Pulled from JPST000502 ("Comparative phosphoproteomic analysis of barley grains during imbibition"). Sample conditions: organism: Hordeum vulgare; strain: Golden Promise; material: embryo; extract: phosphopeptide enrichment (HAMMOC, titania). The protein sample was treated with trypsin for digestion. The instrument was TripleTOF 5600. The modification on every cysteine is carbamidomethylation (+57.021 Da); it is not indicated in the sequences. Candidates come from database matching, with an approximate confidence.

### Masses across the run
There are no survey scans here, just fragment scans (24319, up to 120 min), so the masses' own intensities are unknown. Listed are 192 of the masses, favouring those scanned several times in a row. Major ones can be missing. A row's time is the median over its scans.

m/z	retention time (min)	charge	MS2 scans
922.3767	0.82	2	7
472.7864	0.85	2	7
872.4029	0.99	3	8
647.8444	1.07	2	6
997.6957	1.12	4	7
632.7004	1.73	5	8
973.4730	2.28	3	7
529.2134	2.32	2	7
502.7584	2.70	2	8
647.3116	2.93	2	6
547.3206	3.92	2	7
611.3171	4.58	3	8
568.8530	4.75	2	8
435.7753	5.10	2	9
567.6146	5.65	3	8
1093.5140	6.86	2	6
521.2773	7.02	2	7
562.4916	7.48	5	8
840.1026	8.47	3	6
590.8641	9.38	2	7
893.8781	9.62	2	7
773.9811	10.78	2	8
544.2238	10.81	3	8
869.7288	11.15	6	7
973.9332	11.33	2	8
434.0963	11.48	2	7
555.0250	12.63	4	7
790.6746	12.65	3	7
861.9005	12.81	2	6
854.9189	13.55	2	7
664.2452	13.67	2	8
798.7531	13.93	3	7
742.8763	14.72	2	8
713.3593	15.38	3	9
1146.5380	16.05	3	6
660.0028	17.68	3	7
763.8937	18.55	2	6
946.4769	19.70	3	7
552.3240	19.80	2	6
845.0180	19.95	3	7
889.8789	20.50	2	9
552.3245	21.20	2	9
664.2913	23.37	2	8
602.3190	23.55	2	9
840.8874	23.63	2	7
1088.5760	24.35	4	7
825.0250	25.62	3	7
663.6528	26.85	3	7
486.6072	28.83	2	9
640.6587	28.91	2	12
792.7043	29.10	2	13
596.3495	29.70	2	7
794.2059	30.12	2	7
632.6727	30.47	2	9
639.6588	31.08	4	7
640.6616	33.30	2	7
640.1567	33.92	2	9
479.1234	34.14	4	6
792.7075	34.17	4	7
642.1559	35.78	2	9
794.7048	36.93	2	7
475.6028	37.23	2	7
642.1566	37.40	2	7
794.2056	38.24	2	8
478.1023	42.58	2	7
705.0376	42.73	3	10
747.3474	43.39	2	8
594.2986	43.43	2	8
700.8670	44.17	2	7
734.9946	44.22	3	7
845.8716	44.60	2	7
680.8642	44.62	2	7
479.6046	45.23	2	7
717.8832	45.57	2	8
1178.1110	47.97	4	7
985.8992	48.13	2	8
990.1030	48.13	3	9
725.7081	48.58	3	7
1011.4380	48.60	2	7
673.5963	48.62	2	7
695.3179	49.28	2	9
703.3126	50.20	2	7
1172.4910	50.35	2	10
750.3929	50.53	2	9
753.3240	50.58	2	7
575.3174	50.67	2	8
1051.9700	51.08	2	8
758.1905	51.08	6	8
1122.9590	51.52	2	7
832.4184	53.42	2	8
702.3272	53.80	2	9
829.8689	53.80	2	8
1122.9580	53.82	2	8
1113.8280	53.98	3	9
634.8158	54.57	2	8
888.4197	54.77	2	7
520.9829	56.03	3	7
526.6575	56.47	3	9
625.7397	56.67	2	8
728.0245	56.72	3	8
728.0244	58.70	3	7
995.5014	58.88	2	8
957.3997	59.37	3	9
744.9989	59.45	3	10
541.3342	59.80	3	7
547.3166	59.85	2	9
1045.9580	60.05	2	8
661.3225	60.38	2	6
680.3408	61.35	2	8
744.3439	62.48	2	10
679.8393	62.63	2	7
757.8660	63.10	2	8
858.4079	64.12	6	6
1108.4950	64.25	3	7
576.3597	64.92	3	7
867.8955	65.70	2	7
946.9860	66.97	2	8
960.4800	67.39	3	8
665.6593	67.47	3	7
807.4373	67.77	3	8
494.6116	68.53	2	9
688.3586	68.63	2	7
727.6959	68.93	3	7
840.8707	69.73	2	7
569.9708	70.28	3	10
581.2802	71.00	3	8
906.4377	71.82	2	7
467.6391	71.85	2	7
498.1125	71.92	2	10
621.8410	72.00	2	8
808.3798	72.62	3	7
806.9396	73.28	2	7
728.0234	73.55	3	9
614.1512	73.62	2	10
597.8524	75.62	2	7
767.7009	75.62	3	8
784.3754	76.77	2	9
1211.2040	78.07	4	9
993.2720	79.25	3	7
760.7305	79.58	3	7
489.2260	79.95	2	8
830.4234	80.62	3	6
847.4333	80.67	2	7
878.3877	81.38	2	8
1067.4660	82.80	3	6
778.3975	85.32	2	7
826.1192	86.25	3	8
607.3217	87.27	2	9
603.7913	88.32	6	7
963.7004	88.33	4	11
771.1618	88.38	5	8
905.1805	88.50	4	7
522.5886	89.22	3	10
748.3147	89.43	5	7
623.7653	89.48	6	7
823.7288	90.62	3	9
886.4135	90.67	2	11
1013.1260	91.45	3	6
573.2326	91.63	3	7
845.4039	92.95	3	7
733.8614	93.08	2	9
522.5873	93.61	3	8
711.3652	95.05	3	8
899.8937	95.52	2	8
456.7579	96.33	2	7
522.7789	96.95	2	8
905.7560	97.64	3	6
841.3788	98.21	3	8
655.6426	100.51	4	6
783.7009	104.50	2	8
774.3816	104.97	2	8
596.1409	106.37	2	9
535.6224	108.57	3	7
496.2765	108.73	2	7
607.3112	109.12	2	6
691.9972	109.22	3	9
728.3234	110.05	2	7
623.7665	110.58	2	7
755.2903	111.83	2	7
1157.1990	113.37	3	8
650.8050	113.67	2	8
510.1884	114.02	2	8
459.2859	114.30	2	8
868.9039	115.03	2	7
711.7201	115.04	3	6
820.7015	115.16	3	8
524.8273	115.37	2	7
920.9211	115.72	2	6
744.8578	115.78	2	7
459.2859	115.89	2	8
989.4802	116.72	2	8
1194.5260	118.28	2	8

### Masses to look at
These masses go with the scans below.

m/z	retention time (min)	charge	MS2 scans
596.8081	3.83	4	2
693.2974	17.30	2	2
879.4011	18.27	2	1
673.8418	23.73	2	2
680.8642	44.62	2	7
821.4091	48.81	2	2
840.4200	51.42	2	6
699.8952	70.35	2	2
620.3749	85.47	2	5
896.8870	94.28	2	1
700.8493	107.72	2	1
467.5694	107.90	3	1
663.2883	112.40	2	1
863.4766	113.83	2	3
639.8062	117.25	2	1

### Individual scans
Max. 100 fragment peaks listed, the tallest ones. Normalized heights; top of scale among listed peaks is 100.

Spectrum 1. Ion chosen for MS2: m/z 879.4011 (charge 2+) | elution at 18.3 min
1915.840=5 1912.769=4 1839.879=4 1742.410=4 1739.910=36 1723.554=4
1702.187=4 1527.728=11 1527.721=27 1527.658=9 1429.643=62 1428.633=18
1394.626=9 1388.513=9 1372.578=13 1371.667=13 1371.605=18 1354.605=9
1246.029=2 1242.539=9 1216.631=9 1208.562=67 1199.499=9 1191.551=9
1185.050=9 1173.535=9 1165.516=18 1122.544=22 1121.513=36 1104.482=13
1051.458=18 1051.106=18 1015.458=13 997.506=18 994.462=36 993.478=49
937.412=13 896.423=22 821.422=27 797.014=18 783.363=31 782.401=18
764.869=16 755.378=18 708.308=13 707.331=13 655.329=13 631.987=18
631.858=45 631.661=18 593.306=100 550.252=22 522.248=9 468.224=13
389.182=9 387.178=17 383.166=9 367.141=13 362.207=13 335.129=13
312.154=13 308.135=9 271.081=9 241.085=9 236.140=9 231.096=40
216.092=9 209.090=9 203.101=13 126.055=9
Proposed peptide: TEVGYSQGDLDGPTYR, confident
Labelled peaks: y5 (593.306), y7 (821.422), y9 (993.478), y10 (1121.513), y11 (1208.562), y12 (1371.605), y13 (1428.633), y14 (1527.721), b2 (231.096), b5 (550.252), b11 (1165.516), y10-NH3 (1104.482), y11-NH3 (1191.551), y12-NH3 (1354.605), b3-H2O (312.154), a2 (203.101)

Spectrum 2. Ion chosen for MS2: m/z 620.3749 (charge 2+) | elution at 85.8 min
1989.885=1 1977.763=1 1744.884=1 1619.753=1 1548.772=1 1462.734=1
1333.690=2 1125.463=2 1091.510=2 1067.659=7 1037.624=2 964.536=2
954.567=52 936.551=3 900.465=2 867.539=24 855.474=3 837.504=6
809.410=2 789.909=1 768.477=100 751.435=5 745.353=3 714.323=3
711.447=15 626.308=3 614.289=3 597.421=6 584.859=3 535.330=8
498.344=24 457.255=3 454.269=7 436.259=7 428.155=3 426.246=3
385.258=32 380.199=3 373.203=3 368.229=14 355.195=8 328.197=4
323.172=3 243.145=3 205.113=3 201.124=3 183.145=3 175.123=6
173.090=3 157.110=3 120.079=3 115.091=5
Proposed peptide: ATLSVGNVLPLR, confident
Labelled peaks: y3 (385.258), y4 (498.344), y6 (711.447), y7 (768.477), y8 (867.539), y9 (954.567), y10 (1067.659), y11^2 (584.859), b2 (173.090), b4 (373.203), y1-H2O (157.110), y3-NH3 (368.229), y7-NH3 (751.435), y9-H2O (936.551), b4-H2O (355.195), b5-H2O (454.269), b7-NH3 (626.308), LS internal (201.124)

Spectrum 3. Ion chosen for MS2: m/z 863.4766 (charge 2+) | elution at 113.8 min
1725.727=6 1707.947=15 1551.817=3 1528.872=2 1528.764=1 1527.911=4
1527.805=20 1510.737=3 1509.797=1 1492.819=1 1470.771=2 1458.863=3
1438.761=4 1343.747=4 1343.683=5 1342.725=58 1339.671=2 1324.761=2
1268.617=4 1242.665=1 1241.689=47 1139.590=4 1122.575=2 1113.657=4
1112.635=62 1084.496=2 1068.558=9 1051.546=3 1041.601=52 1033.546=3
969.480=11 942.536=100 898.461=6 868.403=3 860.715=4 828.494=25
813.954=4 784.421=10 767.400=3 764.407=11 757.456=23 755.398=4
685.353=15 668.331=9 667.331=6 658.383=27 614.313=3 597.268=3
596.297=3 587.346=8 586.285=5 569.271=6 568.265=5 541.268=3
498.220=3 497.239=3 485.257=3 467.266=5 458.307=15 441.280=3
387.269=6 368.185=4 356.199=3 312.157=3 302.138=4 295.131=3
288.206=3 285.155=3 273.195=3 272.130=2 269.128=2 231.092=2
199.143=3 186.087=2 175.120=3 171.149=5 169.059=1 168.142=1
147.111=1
Proposed peptide: VVGQTEAVNAVAEAVLR, confident
Labelled peaks: y1 (175.120), y2 (288.206), y3 (387.269), y4 (458.307), y5 (587.346), y6 (658.383), y7 (757.456), y8 (828.494), y9 (942.536), y10 (1041.601), y11 (1112.635), y12 (1241.689), y13 (1342.725), y14 (1470.771), y15 (1527.805), y15^2 (764.407), y16^2 (813.954), b2 (199.143), b6 (614.313), b7 (685.353), b8 (784.421), b9 (898.461), b11 (1068.558), b12 (1139.590), b14 (1339.671), b15 (1438.761), b16 (1551.817), y4-NH3 (441.280), y15-H2O (1509.797), y15-H2O^2 (755.398), b5-H2O (467.266), b6-H2O (596.297), b7-H2O (667.331), b7-NH3 (668.331), b8-NH3 (767.400), b11-NH3 (1051.546), b12-NH3 (1122.575), a2 (171.149), GQ internal (186.087), VGQ internal (285.155)

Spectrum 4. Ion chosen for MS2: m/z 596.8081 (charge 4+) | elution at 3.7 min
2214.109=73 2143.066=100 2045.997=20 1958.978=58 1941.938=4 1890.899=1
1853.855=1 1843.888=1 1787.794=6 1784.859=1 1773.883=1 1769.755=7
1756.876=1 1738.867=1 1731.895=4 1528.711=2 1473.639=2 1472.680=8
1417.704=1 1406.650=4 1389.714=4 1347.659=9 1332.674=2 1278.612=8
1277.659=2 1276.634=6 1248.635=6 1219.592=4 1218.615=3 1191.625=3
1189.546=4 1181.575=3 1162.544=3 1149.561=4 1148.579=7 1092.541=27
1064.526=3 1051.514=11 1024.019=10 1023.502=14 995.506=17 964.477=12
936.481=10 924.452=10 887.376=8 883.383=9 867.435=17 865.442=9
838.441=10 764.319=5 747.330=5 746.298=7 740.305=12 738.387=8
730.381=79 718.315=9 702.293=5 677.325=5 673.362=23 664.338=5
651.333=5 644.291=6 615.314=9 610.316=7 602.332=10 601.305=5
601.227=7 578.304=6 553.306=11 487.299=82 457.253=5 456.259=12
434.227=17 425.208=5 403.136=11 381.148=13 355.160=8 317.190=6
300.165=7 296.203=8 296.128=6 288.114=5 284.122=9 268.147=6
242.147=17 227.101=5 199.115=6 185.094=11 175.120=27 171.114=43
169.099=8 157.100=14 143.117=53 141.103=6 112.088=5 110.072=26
Proposed peptide: AVAPSPEGLRQPGEAGHGADGLAAR, confident
Labelled peaks: y1 (175.120), y3 (317.190), y5 (487.299), y6 (602.332), y7 (673.362), y8 (730.381), y9 (867.435), y9^2 (434.227), y10 (924.452), y11 (995.506), y13 (1181.575), y14 (1278.612), y15 (1406.650), y17^2 (838.441), y18^3 (578.304), y20 (1958.978), y21 (2045.997), y21^2 (1023.502), y22 (2143.066), y23 (2214.109), b2 (171.114), b3 (242.147), b14 (1389.714), y3-NH3 (300.165), y19-H2O (1843.888), y20-NH3 (1941.938), y24-NH3^2 (1148.579), a2 (143.117), AP-CO internal (141.103), AP internal (169.099), PS internal (185.094), PE internal (227.101), PEG internal (284.122), PGEA internal (355.160), EGLR internal (456.259), PEGLR internal (553.306), imm H (110.072), imm R-NH3 (112.088)

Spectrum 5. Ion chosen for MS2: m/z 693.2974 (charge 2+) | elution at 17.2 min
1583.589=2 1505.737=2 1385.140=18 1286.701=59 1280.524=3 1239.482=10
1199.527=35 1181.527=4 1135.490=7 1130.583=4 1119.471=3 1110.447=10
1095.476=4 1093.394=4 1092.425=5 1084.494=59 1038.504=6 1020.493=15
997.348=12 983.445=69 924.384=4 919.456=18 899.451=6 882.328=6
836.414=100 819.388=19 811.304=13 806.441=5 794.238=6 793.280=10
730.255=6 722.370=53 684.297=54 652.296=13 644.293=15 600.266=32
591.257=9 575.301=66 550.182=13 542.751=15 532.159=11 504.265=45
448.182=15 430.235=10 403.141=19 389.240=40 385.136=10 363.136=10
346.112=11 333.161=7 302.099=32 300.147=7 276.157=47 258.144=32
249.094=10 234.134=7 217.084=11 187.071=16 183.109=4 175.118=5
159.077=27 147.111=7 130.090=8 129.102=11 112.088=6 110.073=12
Proposed peptide: DADTM[Oxidation]NFADIEK, confident
Labelled peaks: y1 (147.111), y2 (276.157), y3 (389.240), y4 (504.265), y5 (575.301), y6 (722.370), y7 (836.414), y8 (983.445), y9 (1084.494), y9^2 (542.751), y10 (1199.527), y10^2 (600.266), b2 (187.071), b3 (302.099), b4 (403.141), b5 (550.182), b7 (811.304), b8 (882.328), b9 (997.348), b10 (1110.447), b11 (1239.482), y1-H2O (129.102), y2-H2O (258.144), y7-NH3 (819.388), y8-CH4SO (919.456), y9-CH4SO (1020.493), y10-H2O (1181.527), y10-H2O^2 (591.257), b4-H2O (385.136), b7-H2O (793.280), b10-H2O (1092.425), b10-NH3 (1093.394), a2 (159.077), precursor-H2O^2 (684.297), DT internal (217.084), NFAD internal (448.182)

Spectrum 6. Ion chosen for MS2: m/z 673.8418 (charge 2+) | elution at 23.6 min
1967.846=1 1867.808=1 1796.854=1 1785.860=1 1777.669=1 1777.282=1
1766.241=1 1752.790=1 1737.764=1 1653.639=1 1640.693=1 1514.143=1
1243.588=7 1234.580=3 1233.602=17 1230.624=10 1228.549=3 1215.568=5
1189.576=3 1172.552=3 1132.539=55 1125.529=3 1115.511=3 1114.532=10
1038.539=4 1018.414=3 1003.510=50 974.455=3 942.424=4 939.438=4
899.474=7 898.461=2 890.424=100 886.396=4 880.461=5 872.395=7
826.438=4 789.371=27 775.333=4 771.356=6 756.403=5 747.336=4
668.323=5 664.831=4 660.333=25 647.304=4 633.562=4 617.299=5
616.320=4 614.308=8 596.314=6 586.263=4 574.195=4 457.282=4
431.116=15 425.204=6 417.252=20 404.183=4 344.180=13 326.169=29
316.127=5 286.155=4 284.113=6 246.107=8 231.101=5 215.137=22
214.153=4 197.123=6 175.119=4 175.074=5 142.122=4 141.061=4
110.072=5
Proposed peptide: ITEITEQDLER, confident
Labelled peaks: y1 (175.119), y3 (417.252), y5 (660.333), y6 (789.371), y7 (890.424), y8 (1003.510), y9 (1132.539), y10 (1233.602), y10^2 (617.299), b2 (215.137), b3 (344.180), b10 (1172.552), y2-H2O (286.155), y6-H2O (771.356), y7-H2O (872.395), y9-H2O (1114.532), y9-NH3 (1115.511), y10-H2O (1215.568), b3-H2O (326.169), precursor-H2O^2 (664.831)

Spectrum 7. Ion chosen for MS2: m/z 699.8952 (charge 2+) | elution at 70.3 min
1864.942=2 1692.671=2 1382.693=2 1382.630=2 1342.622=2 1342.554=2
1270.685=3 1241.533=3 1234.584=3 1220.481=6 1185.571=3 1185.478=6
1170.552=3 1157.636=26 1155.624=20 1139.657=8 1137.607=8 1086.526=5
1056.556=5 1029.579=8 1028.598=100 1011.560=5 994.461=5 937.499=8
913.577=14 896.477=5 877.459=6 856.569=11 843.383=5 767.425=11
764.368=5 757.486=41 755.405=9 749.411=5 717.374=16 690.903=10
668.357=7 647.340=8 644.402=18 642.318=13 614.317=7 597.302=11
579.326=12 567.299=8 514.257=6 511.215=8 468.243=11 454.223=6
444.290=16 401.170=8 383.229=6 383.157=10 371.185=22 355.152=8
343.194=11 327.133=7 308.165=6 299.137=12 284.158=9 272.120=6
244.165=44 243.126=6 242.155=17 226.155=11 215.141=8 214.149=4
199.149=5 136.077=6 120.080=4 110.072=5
Proposed peptide: AGLEN[Deamidated]GVLTVTVPK, confident
Labelled peaks: y2 (244.165), y4 (444.290), y6 (644.402), y7 (757.486), y9 (913.577), y10 (1028.598), y11 (1157.636), y11^2 (579.326), b7 (642.318), b8 (755.405), b11 (1056.556), b12 (1155.624), y2-H2O (226.155), y10-NH3 (1011.560), b10-H2O (937.499), b12-H2O (1137.607), a7 (614.317), precursor-H2O^2 (690.903), LT internal (215.141), EN[Deamidated]GV internal (401.170)

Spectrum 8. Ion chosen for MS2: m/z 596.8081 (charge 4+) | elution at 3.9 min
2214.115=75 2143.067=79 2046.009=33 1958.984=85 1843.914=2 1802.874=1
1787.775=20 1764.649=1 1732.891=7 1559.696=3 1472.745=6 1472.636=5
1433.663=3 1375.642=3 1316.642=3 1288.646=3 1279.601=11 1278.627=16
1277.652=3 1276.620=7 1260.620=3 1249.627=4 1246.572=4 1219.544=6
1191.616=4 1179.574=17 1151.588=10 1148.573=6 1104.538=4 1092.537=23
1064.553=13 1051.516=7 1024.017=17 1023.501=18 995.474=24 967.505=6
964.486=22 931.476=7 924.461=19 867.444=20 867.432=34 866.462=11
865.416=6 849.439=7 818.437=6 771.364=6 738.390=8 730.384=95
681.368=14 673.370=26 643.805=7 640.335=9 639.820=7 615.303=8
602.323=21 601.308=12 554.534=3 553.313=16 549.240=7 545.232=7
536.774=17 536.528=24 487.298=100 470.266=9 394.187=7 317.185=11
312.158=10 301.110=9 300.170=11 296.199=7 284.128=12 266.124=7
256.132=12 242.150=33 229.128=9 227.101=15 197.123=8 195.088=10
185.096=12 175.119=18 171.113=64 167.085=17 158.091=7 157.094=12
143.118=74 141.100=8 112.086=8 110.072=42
The same precursor as scan 4 and at about the same time. The peaks in common include that scan's y9, y10, y14, y20, y21, y21^2, y22 and y23.
Proposed peptide: AVAPSPEGLRQPGEAGHGADGLAAR, confident
Labelled peaks: y1 (175.119), y5 (487.298), y6 (602.323), y7 (673.370), y8 (730.384), y9 (867.444), y10 (924.461), y14 (1278.627), y14^2 (639.820), y18 (1732.891), y19^2 (931.476), y20 (1958.984), y21 (2046.009), y21^2 (1023.501), y22 (2143.067), y23 (2214.115), b2 (171.113), b3 (242.150), y1-NH3 (158.091), y2-NH3 (229.128), y3-NH3 (300.170), y5-NH3 (470.266), y9-H2O (849.439), y14-H2O (1260.620), y19-H2O (1843.914), y24-NH3^2 (1148.573), a2 (143.118), GH internal (195.088), PE internal (227.101), APS internal (256.132), AGH internal (266.124), PGEAGH internal (549.240), PEGLR internal (553.313), PEGLRQ internal (681.368), imm H (110.072), imm R-NH3 (112.086)

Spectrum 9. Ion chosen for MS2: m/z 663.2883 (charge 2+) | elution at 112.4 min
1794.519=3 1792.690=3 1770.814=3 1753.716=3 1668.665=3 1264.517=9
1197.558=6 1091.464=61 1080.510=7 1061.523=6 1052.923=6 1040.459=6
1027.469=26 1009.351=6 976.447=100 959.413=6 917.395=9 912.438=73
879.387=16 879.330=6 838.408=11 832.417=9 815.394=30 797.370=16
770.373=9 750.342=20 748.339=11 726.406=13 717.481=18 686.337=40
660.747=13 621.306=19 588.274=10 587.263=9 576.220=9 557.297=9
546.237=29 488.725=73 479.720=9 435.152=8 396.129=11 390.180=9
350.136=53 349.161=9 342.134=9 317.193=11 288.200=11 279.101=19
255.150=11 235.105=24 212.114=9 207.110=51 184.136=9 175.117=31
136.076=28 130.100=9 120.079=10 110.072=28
Proposed peptide: AYDPEEM[Oxidation]DALR, confident
Labelled peaks: y1 (175.117), y2 (288.200), y5 (621.306), y6 (750.342), y7 (879.387), y8 (976.447), y8^2 (488.725), y9 (1091.464), y9^2 (546.237), b2 (235.105), b3 (350.136), b5 (576.220), y8-CH4SO (912.438), y8-NH3 (959.413), y8-H2O^2 (479.720), y9-CH4SO (1027.469), a2 (207.110), imm Y (136.076)

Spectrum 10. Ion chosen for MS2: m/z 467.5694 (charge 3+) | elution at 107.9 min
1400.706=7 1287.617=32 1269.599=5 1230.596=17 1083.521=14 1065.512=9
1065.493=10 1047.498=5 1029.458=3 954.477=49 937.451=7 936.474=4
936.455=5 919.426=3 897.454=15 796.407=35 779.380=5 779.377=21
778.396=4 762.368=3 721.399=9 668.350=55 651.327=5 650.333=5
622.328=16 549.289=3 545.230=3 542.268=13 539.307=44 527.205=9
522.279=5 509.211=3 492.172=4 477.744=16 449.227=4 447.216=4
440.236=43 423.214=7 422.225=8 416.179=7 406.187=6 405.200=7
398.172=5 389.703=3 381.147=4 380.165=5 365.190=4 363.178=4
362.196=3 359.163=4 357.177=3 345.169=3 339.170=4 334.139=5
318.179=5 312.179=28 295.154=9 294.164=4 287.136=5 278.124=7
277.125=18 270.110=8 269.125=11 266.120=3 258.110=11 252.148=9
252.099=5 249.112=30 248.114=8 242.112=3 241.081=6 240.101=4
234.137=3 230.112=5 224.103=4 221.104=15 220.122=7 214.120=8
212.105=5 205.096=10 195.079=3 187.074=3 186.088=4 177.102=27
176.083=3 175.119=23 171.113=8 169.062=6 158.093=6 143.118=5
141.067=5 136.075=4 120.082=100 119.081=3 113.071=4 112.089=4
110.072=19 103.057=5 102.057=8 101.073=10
Proposed peptide: LGFEGTQEVQHR, confident
Labelled peaks: y1 (175.119), y2 (312.179), y3 (440.236), y4 (539.307), y5 (668.350), y6 (796.407), y7 (897.454), y7^2 (449.227), y8 (954.477), y8^2 (477.744), y9 (1083.521), y9^2 (542.268), y10 (1230.596), y11 (1287.617), b2 (171.113), b3 (318.179), y1-NH3 (158.093), y2-NH3 (295.154), y3-H2O (422.225), y3-NH3 (423.214), y3-NH3^2 (212.105), y4-NH3 (522.279), y5-H2O (650.333), y5-NH3 (651.327), y6-H2O (778.396), y6-NH3 (779.380), y6-H2O^2 (389.703), y8-H2O (936.474), y8-NH3 (937.451), y9-H2O (1065.512), y11-H2O (1269.599), a2 (143.118), GF-CO internal (177.102), GF internal (205.096), TQ internal (230.112), QE-H2O internal (240.101), QE internal (258.110), GTQ-H2O internal (269.125), GTQ internal (287.136), GFE internal (334.139), QEV internal (357.177), EGTQ internal (416.179), imm Q (101.073), imm E (102.057), imm H (110.072), imm F (120.082)

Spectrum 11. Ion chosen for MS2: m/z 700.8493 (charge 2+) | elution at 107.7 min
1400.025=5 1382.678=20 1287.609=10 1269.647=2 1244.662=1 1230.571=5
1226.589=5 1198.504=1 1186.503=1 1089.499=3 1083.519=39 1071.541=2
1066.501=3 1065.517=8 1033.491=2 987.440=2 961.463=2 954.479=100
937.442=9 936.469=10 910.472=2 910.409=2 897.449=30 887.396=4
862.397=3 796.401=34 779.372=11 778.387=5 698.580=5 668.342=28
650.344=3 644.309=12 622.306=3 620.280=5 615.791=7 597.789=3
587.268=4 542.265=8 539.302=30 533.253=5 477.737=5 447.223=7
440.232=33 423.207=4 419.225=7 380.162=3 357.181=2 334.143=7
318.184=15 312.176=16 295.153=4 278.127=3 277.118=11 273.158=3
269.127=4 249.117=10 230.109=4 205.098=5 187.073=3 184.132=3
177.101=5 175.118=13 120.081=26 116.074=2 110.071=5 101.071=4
The same neutral mass as scan 10, in a different charge state and at about the same time. Shared peaks include scan 10's y6, y7, y8, y8^2, y9, y9^2, y10 and y11.
Proposed peptide: LGFEGTQEVQHR, confident
Labelled peaks: y1 (175.118), y2 (312.176), y3 (440.232), y4 (539.302), y5 (668.342), y6 (796.401), y7 (897.449), y8 (954.479), y8^2 (477.737), y9 (1083.519), y9^2 (542.265), y10 (1230.571), y10^2 (615.791), y11 (1287.609), y11^2 (644.309), b3 (318.184), b4 (447.223), b8 (862.397), b9 (961.463), b11 (1226.589), y2-NH3 (295.153), y3-NH3 (423.207), y5-H2O (650.344), y6-H2O (778.387), y6-NH3 (779.372), y8-H2O (936.469), y8-NH3 (937.442), y9-H2O (1065.517), y9-NH3 (1066.501), y9-H2O^2 (533.253), a4 (419.225), GF-CO internal (177.101), EG internal (187.073), GF internal (205.098), FE internal (277.118), imm Q (101.071), imm H (110.071), imm F (120.081)

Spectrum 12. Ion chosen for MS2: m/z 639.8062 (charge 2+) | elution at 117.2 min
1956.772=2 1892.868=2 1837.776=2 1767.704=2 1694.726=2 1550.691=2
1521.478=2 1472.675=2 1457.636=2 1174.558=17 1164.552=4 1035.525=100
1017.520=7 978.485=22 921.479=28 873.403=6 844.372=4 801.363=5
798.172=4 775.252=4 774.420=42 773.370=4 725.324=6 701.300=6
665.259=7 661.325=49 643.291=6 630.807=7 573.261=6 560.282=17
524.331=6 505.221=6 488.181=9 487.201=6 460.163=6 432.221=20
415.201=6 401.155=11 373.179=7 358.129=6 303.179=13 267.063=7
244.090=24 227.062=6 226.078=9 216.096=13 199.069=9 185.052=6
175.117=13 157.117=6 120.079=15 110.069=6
Proposed peptide: NEGGFLTQEQR, confident
Labelled peaks: y1 (175.117), y2 (303.179), y3 (432.221), y4 (560.282), y5 (661.325), y6 (774.420), y7 (921.479), y8 (978.485), y9 (1035.525), y10 (1164.552), b2 (244.090), b4 (358.129), y3-NH3 (415.201), y9-H2O (1017.520), b2-H2O (226.078), b2-NH3 (227.062), b5-H2O (487.201), b5-NH3 (488.181), a2 (216.096), precursor-H2O^2 (630.807), imm F (120.079)

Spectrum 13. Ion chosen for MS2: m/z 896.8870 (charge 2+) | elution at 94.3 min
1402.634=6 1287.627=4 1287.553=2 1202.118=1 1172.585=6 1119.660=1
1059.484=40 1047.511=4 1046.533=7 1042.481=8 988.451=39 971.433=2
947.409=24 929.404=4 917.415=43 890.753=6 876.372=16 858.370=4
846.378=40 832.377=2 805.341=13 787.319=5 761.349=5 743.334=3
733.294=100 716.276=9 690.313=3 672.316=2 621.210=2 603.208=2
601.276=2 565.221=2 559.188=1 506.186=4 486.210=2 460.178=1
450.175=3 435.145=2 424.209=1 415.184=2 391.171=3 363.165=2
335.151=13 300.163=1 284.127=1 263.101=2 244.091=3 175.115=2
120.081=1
Proposed peptide: DAGFDDLAAALPADDCR, probable
Labelled peaks: y2 (335.151), y3 (450.175), y6 (733.294), y7 (846.378), y8 (917.415), y9 (988.451), y10 (1059.484), y11 (1172.585), y13 (1402.634), b3 (244.091), b5 (506.186), b6 (621.210), b8 (805.341), b9 (876.372), b10 (947.409), y9-NH3 (971.433), y9-NH3^2 (486.210), b6-H2O (603.208), b7-H2O (716.276), b8-H2O (787.319), b9-H2O (858.370), b10-H2O (929.404), b11-H2O (1042.481), FD internal (263.101), DDLA internal (415.184), imm F (120.081)

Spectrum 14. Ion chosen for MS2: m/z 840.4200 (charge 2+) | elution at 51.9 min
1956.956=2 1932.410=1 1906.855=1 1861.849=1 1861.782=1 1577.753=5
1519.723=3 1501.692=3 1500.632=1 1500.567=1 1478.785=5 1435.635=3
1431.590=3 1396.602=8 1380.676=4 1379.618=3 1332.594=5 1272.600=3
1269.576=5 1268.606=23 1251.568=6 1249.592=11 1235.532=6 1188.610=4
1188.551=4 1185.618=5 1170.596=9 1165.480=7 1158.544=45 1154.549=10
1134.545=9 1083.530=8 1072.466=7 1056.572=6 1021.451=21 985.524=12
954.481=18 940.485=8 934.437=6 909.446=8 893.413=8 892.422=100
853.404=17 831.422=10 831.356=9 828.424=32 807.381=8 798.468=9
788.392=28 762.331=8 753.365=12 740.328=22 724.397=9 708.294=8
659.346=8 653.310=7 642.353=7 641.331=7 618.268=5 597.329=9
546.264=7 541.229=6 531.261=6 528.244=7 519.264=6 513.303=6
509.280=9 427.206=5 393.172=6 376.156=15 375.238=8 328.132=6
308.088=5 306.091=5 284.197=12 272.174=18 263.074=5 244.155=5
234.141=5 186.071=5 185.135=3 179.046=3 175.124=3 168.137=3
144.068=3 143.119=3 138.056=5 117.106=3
Proposed peptide: IAVQNAETLSLTS[Phospho]PR, probable or IAVQNAETLSLT[Phospho]SPR, unlikely
Labelled peaks for the first candidate: y2 (272.174), y5 (653.310), y6 (740.328), y7 (853.404), y7^2 (427.206), y8 (954.481), y9 (1083.530), y10 (1154.549), y11 (1268.606), b3 (284.197), b6 (597.329), y6-H3PO4 (642.353), y9-H3PO4 (985.524), y10-H3PO4 (1056.572), y11-H3PO4 (1170.596), y11-NH3 (1251.568), y12-NH3 (1379.618), b5-NH3 (509.280), precursor-H2O^2 (831.422)

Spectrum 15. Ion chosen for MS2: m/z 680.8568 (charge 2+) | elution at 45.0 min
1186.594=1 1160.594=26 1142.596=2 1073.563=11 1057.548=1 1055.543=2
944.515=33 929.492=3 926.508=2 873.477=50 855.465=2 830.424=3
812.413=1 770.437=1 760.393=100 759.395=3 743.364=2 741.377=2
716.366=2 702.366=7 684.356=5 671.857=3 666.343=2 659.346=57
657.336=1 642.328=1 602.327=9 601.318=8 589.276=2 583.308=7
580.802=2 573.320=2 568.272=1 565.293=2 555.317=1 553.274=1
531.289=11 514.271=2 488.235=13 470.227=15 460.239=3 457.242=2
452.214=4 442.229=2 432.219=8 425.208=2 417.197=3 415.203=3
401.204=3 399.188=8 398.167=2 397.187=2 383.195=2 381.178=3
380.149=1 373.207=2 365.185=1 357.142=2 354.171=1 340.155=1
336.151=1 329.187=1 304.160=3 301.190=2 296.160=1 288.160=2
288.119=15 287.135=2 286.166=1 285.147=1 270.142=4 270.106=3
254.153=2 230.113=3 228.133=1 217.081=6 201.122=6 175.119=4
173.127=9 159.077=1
Proposed peptide: SLSEAITGAVQER, confident
Labelled peaks: y1 (175.119), y2 (304.160), y3 (432.219), y4 (531.289), y5 (602.327), y6 (659.346), y7 (760.393), y8 (873.477), y9 (944.515), y10 (1073.563), y11 (1160.594), y11^2 (580.802), b2 (201.122), b4 (417.197), b5 (488.235), b6 (601.318), b7 (702.366), b9 (830.424), b10 (929.492), b11 (1057.548), b12 (1186.594), y2-NH3 (287.135), y7-NH3 (743.364), y8-H2O (855.465), y9-H2O (926.508), y10-H2O (1055.543), b3-H2O (270.142), b4-H2O (399.188), b5-H2O (470.227), b6-H2O (583.308), b7-H2O (684.356), b8-H2O (741.377), b9-H2O (812.413), a2 (173.127), a5 (460.239), a6 (573.320), precursor-H2O^2 (671.857), TG internal (159.077), SE internal (217.081), VQ internal (228.133), TGA internal (230.113), SEA-H2O internal (270.106), SEA internal (288.119), LSEA internal (401.204)

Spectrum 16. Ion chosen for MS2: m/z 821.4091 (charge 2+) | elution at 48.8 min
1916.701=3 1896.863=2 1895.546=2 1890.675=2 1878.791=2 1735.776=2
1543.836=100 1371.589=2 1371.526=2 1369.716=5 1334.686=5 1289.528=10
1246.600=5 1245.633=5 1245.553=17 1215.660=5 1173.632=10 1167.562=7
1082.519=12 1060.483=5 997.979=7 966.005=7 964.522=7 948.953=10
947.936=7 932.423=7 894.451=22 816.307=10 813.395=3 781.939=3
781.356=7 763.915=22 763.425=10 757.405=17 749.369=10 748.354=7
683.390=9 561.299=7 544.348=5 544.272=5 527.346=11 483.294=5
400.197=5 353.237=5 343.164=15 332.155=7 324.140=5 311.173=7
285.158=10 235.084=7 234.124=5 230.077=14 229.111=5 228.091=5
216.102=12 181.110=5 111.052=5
Proposed peptide: NTIFSNALSS[Phospho]PVRR, likely or NTIFSNALS[Phospho]SPVRR, unlikely
Labelled peaks for the first candidate: y4 (527.346), y6 (781.356), y7 (894.451), b2 (216.102), b7 (748.354), y6-H3PO4 (683.390), y11-H3PO4 (1215.660), b3-H2O (311.173), b13-H3PO4 (1369.716)

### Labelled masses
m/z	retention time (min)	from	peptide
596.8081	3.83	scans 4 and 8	AVAPSPEGLRQPGEAGHGADGLAAR
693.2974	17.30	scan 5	DADTM[Oxidation]NFADIEK
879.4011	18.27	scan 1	TEVGYSQGDLDGPTYR
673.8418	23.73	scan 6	ITEITEQDLER
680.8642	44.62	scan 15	SLSEAITGAVQER
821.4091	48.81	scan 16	NTIFSNALSS[Phospho]PVRR (site uncertain)
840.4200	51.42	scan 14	IAVQNAETLSLTS[Phospho]PR (site uncertain)
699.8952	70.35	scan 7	AGLEN[Deamidated]GVLTVTVPK
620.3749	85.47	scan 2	ATLSVGNVLPLR
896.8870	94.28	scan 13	DAGFDDLAAALPADDCR
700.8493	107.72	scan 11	LGFEGTQEVQHR
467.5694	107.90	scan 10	LGFEGTQEVQHR
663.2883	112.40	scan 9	AYDPEEM[Oxidation]DALR
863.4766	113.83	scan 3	VVGQTEAVNAVAEAVLR
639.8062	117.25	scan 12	NEGGFLTQEQR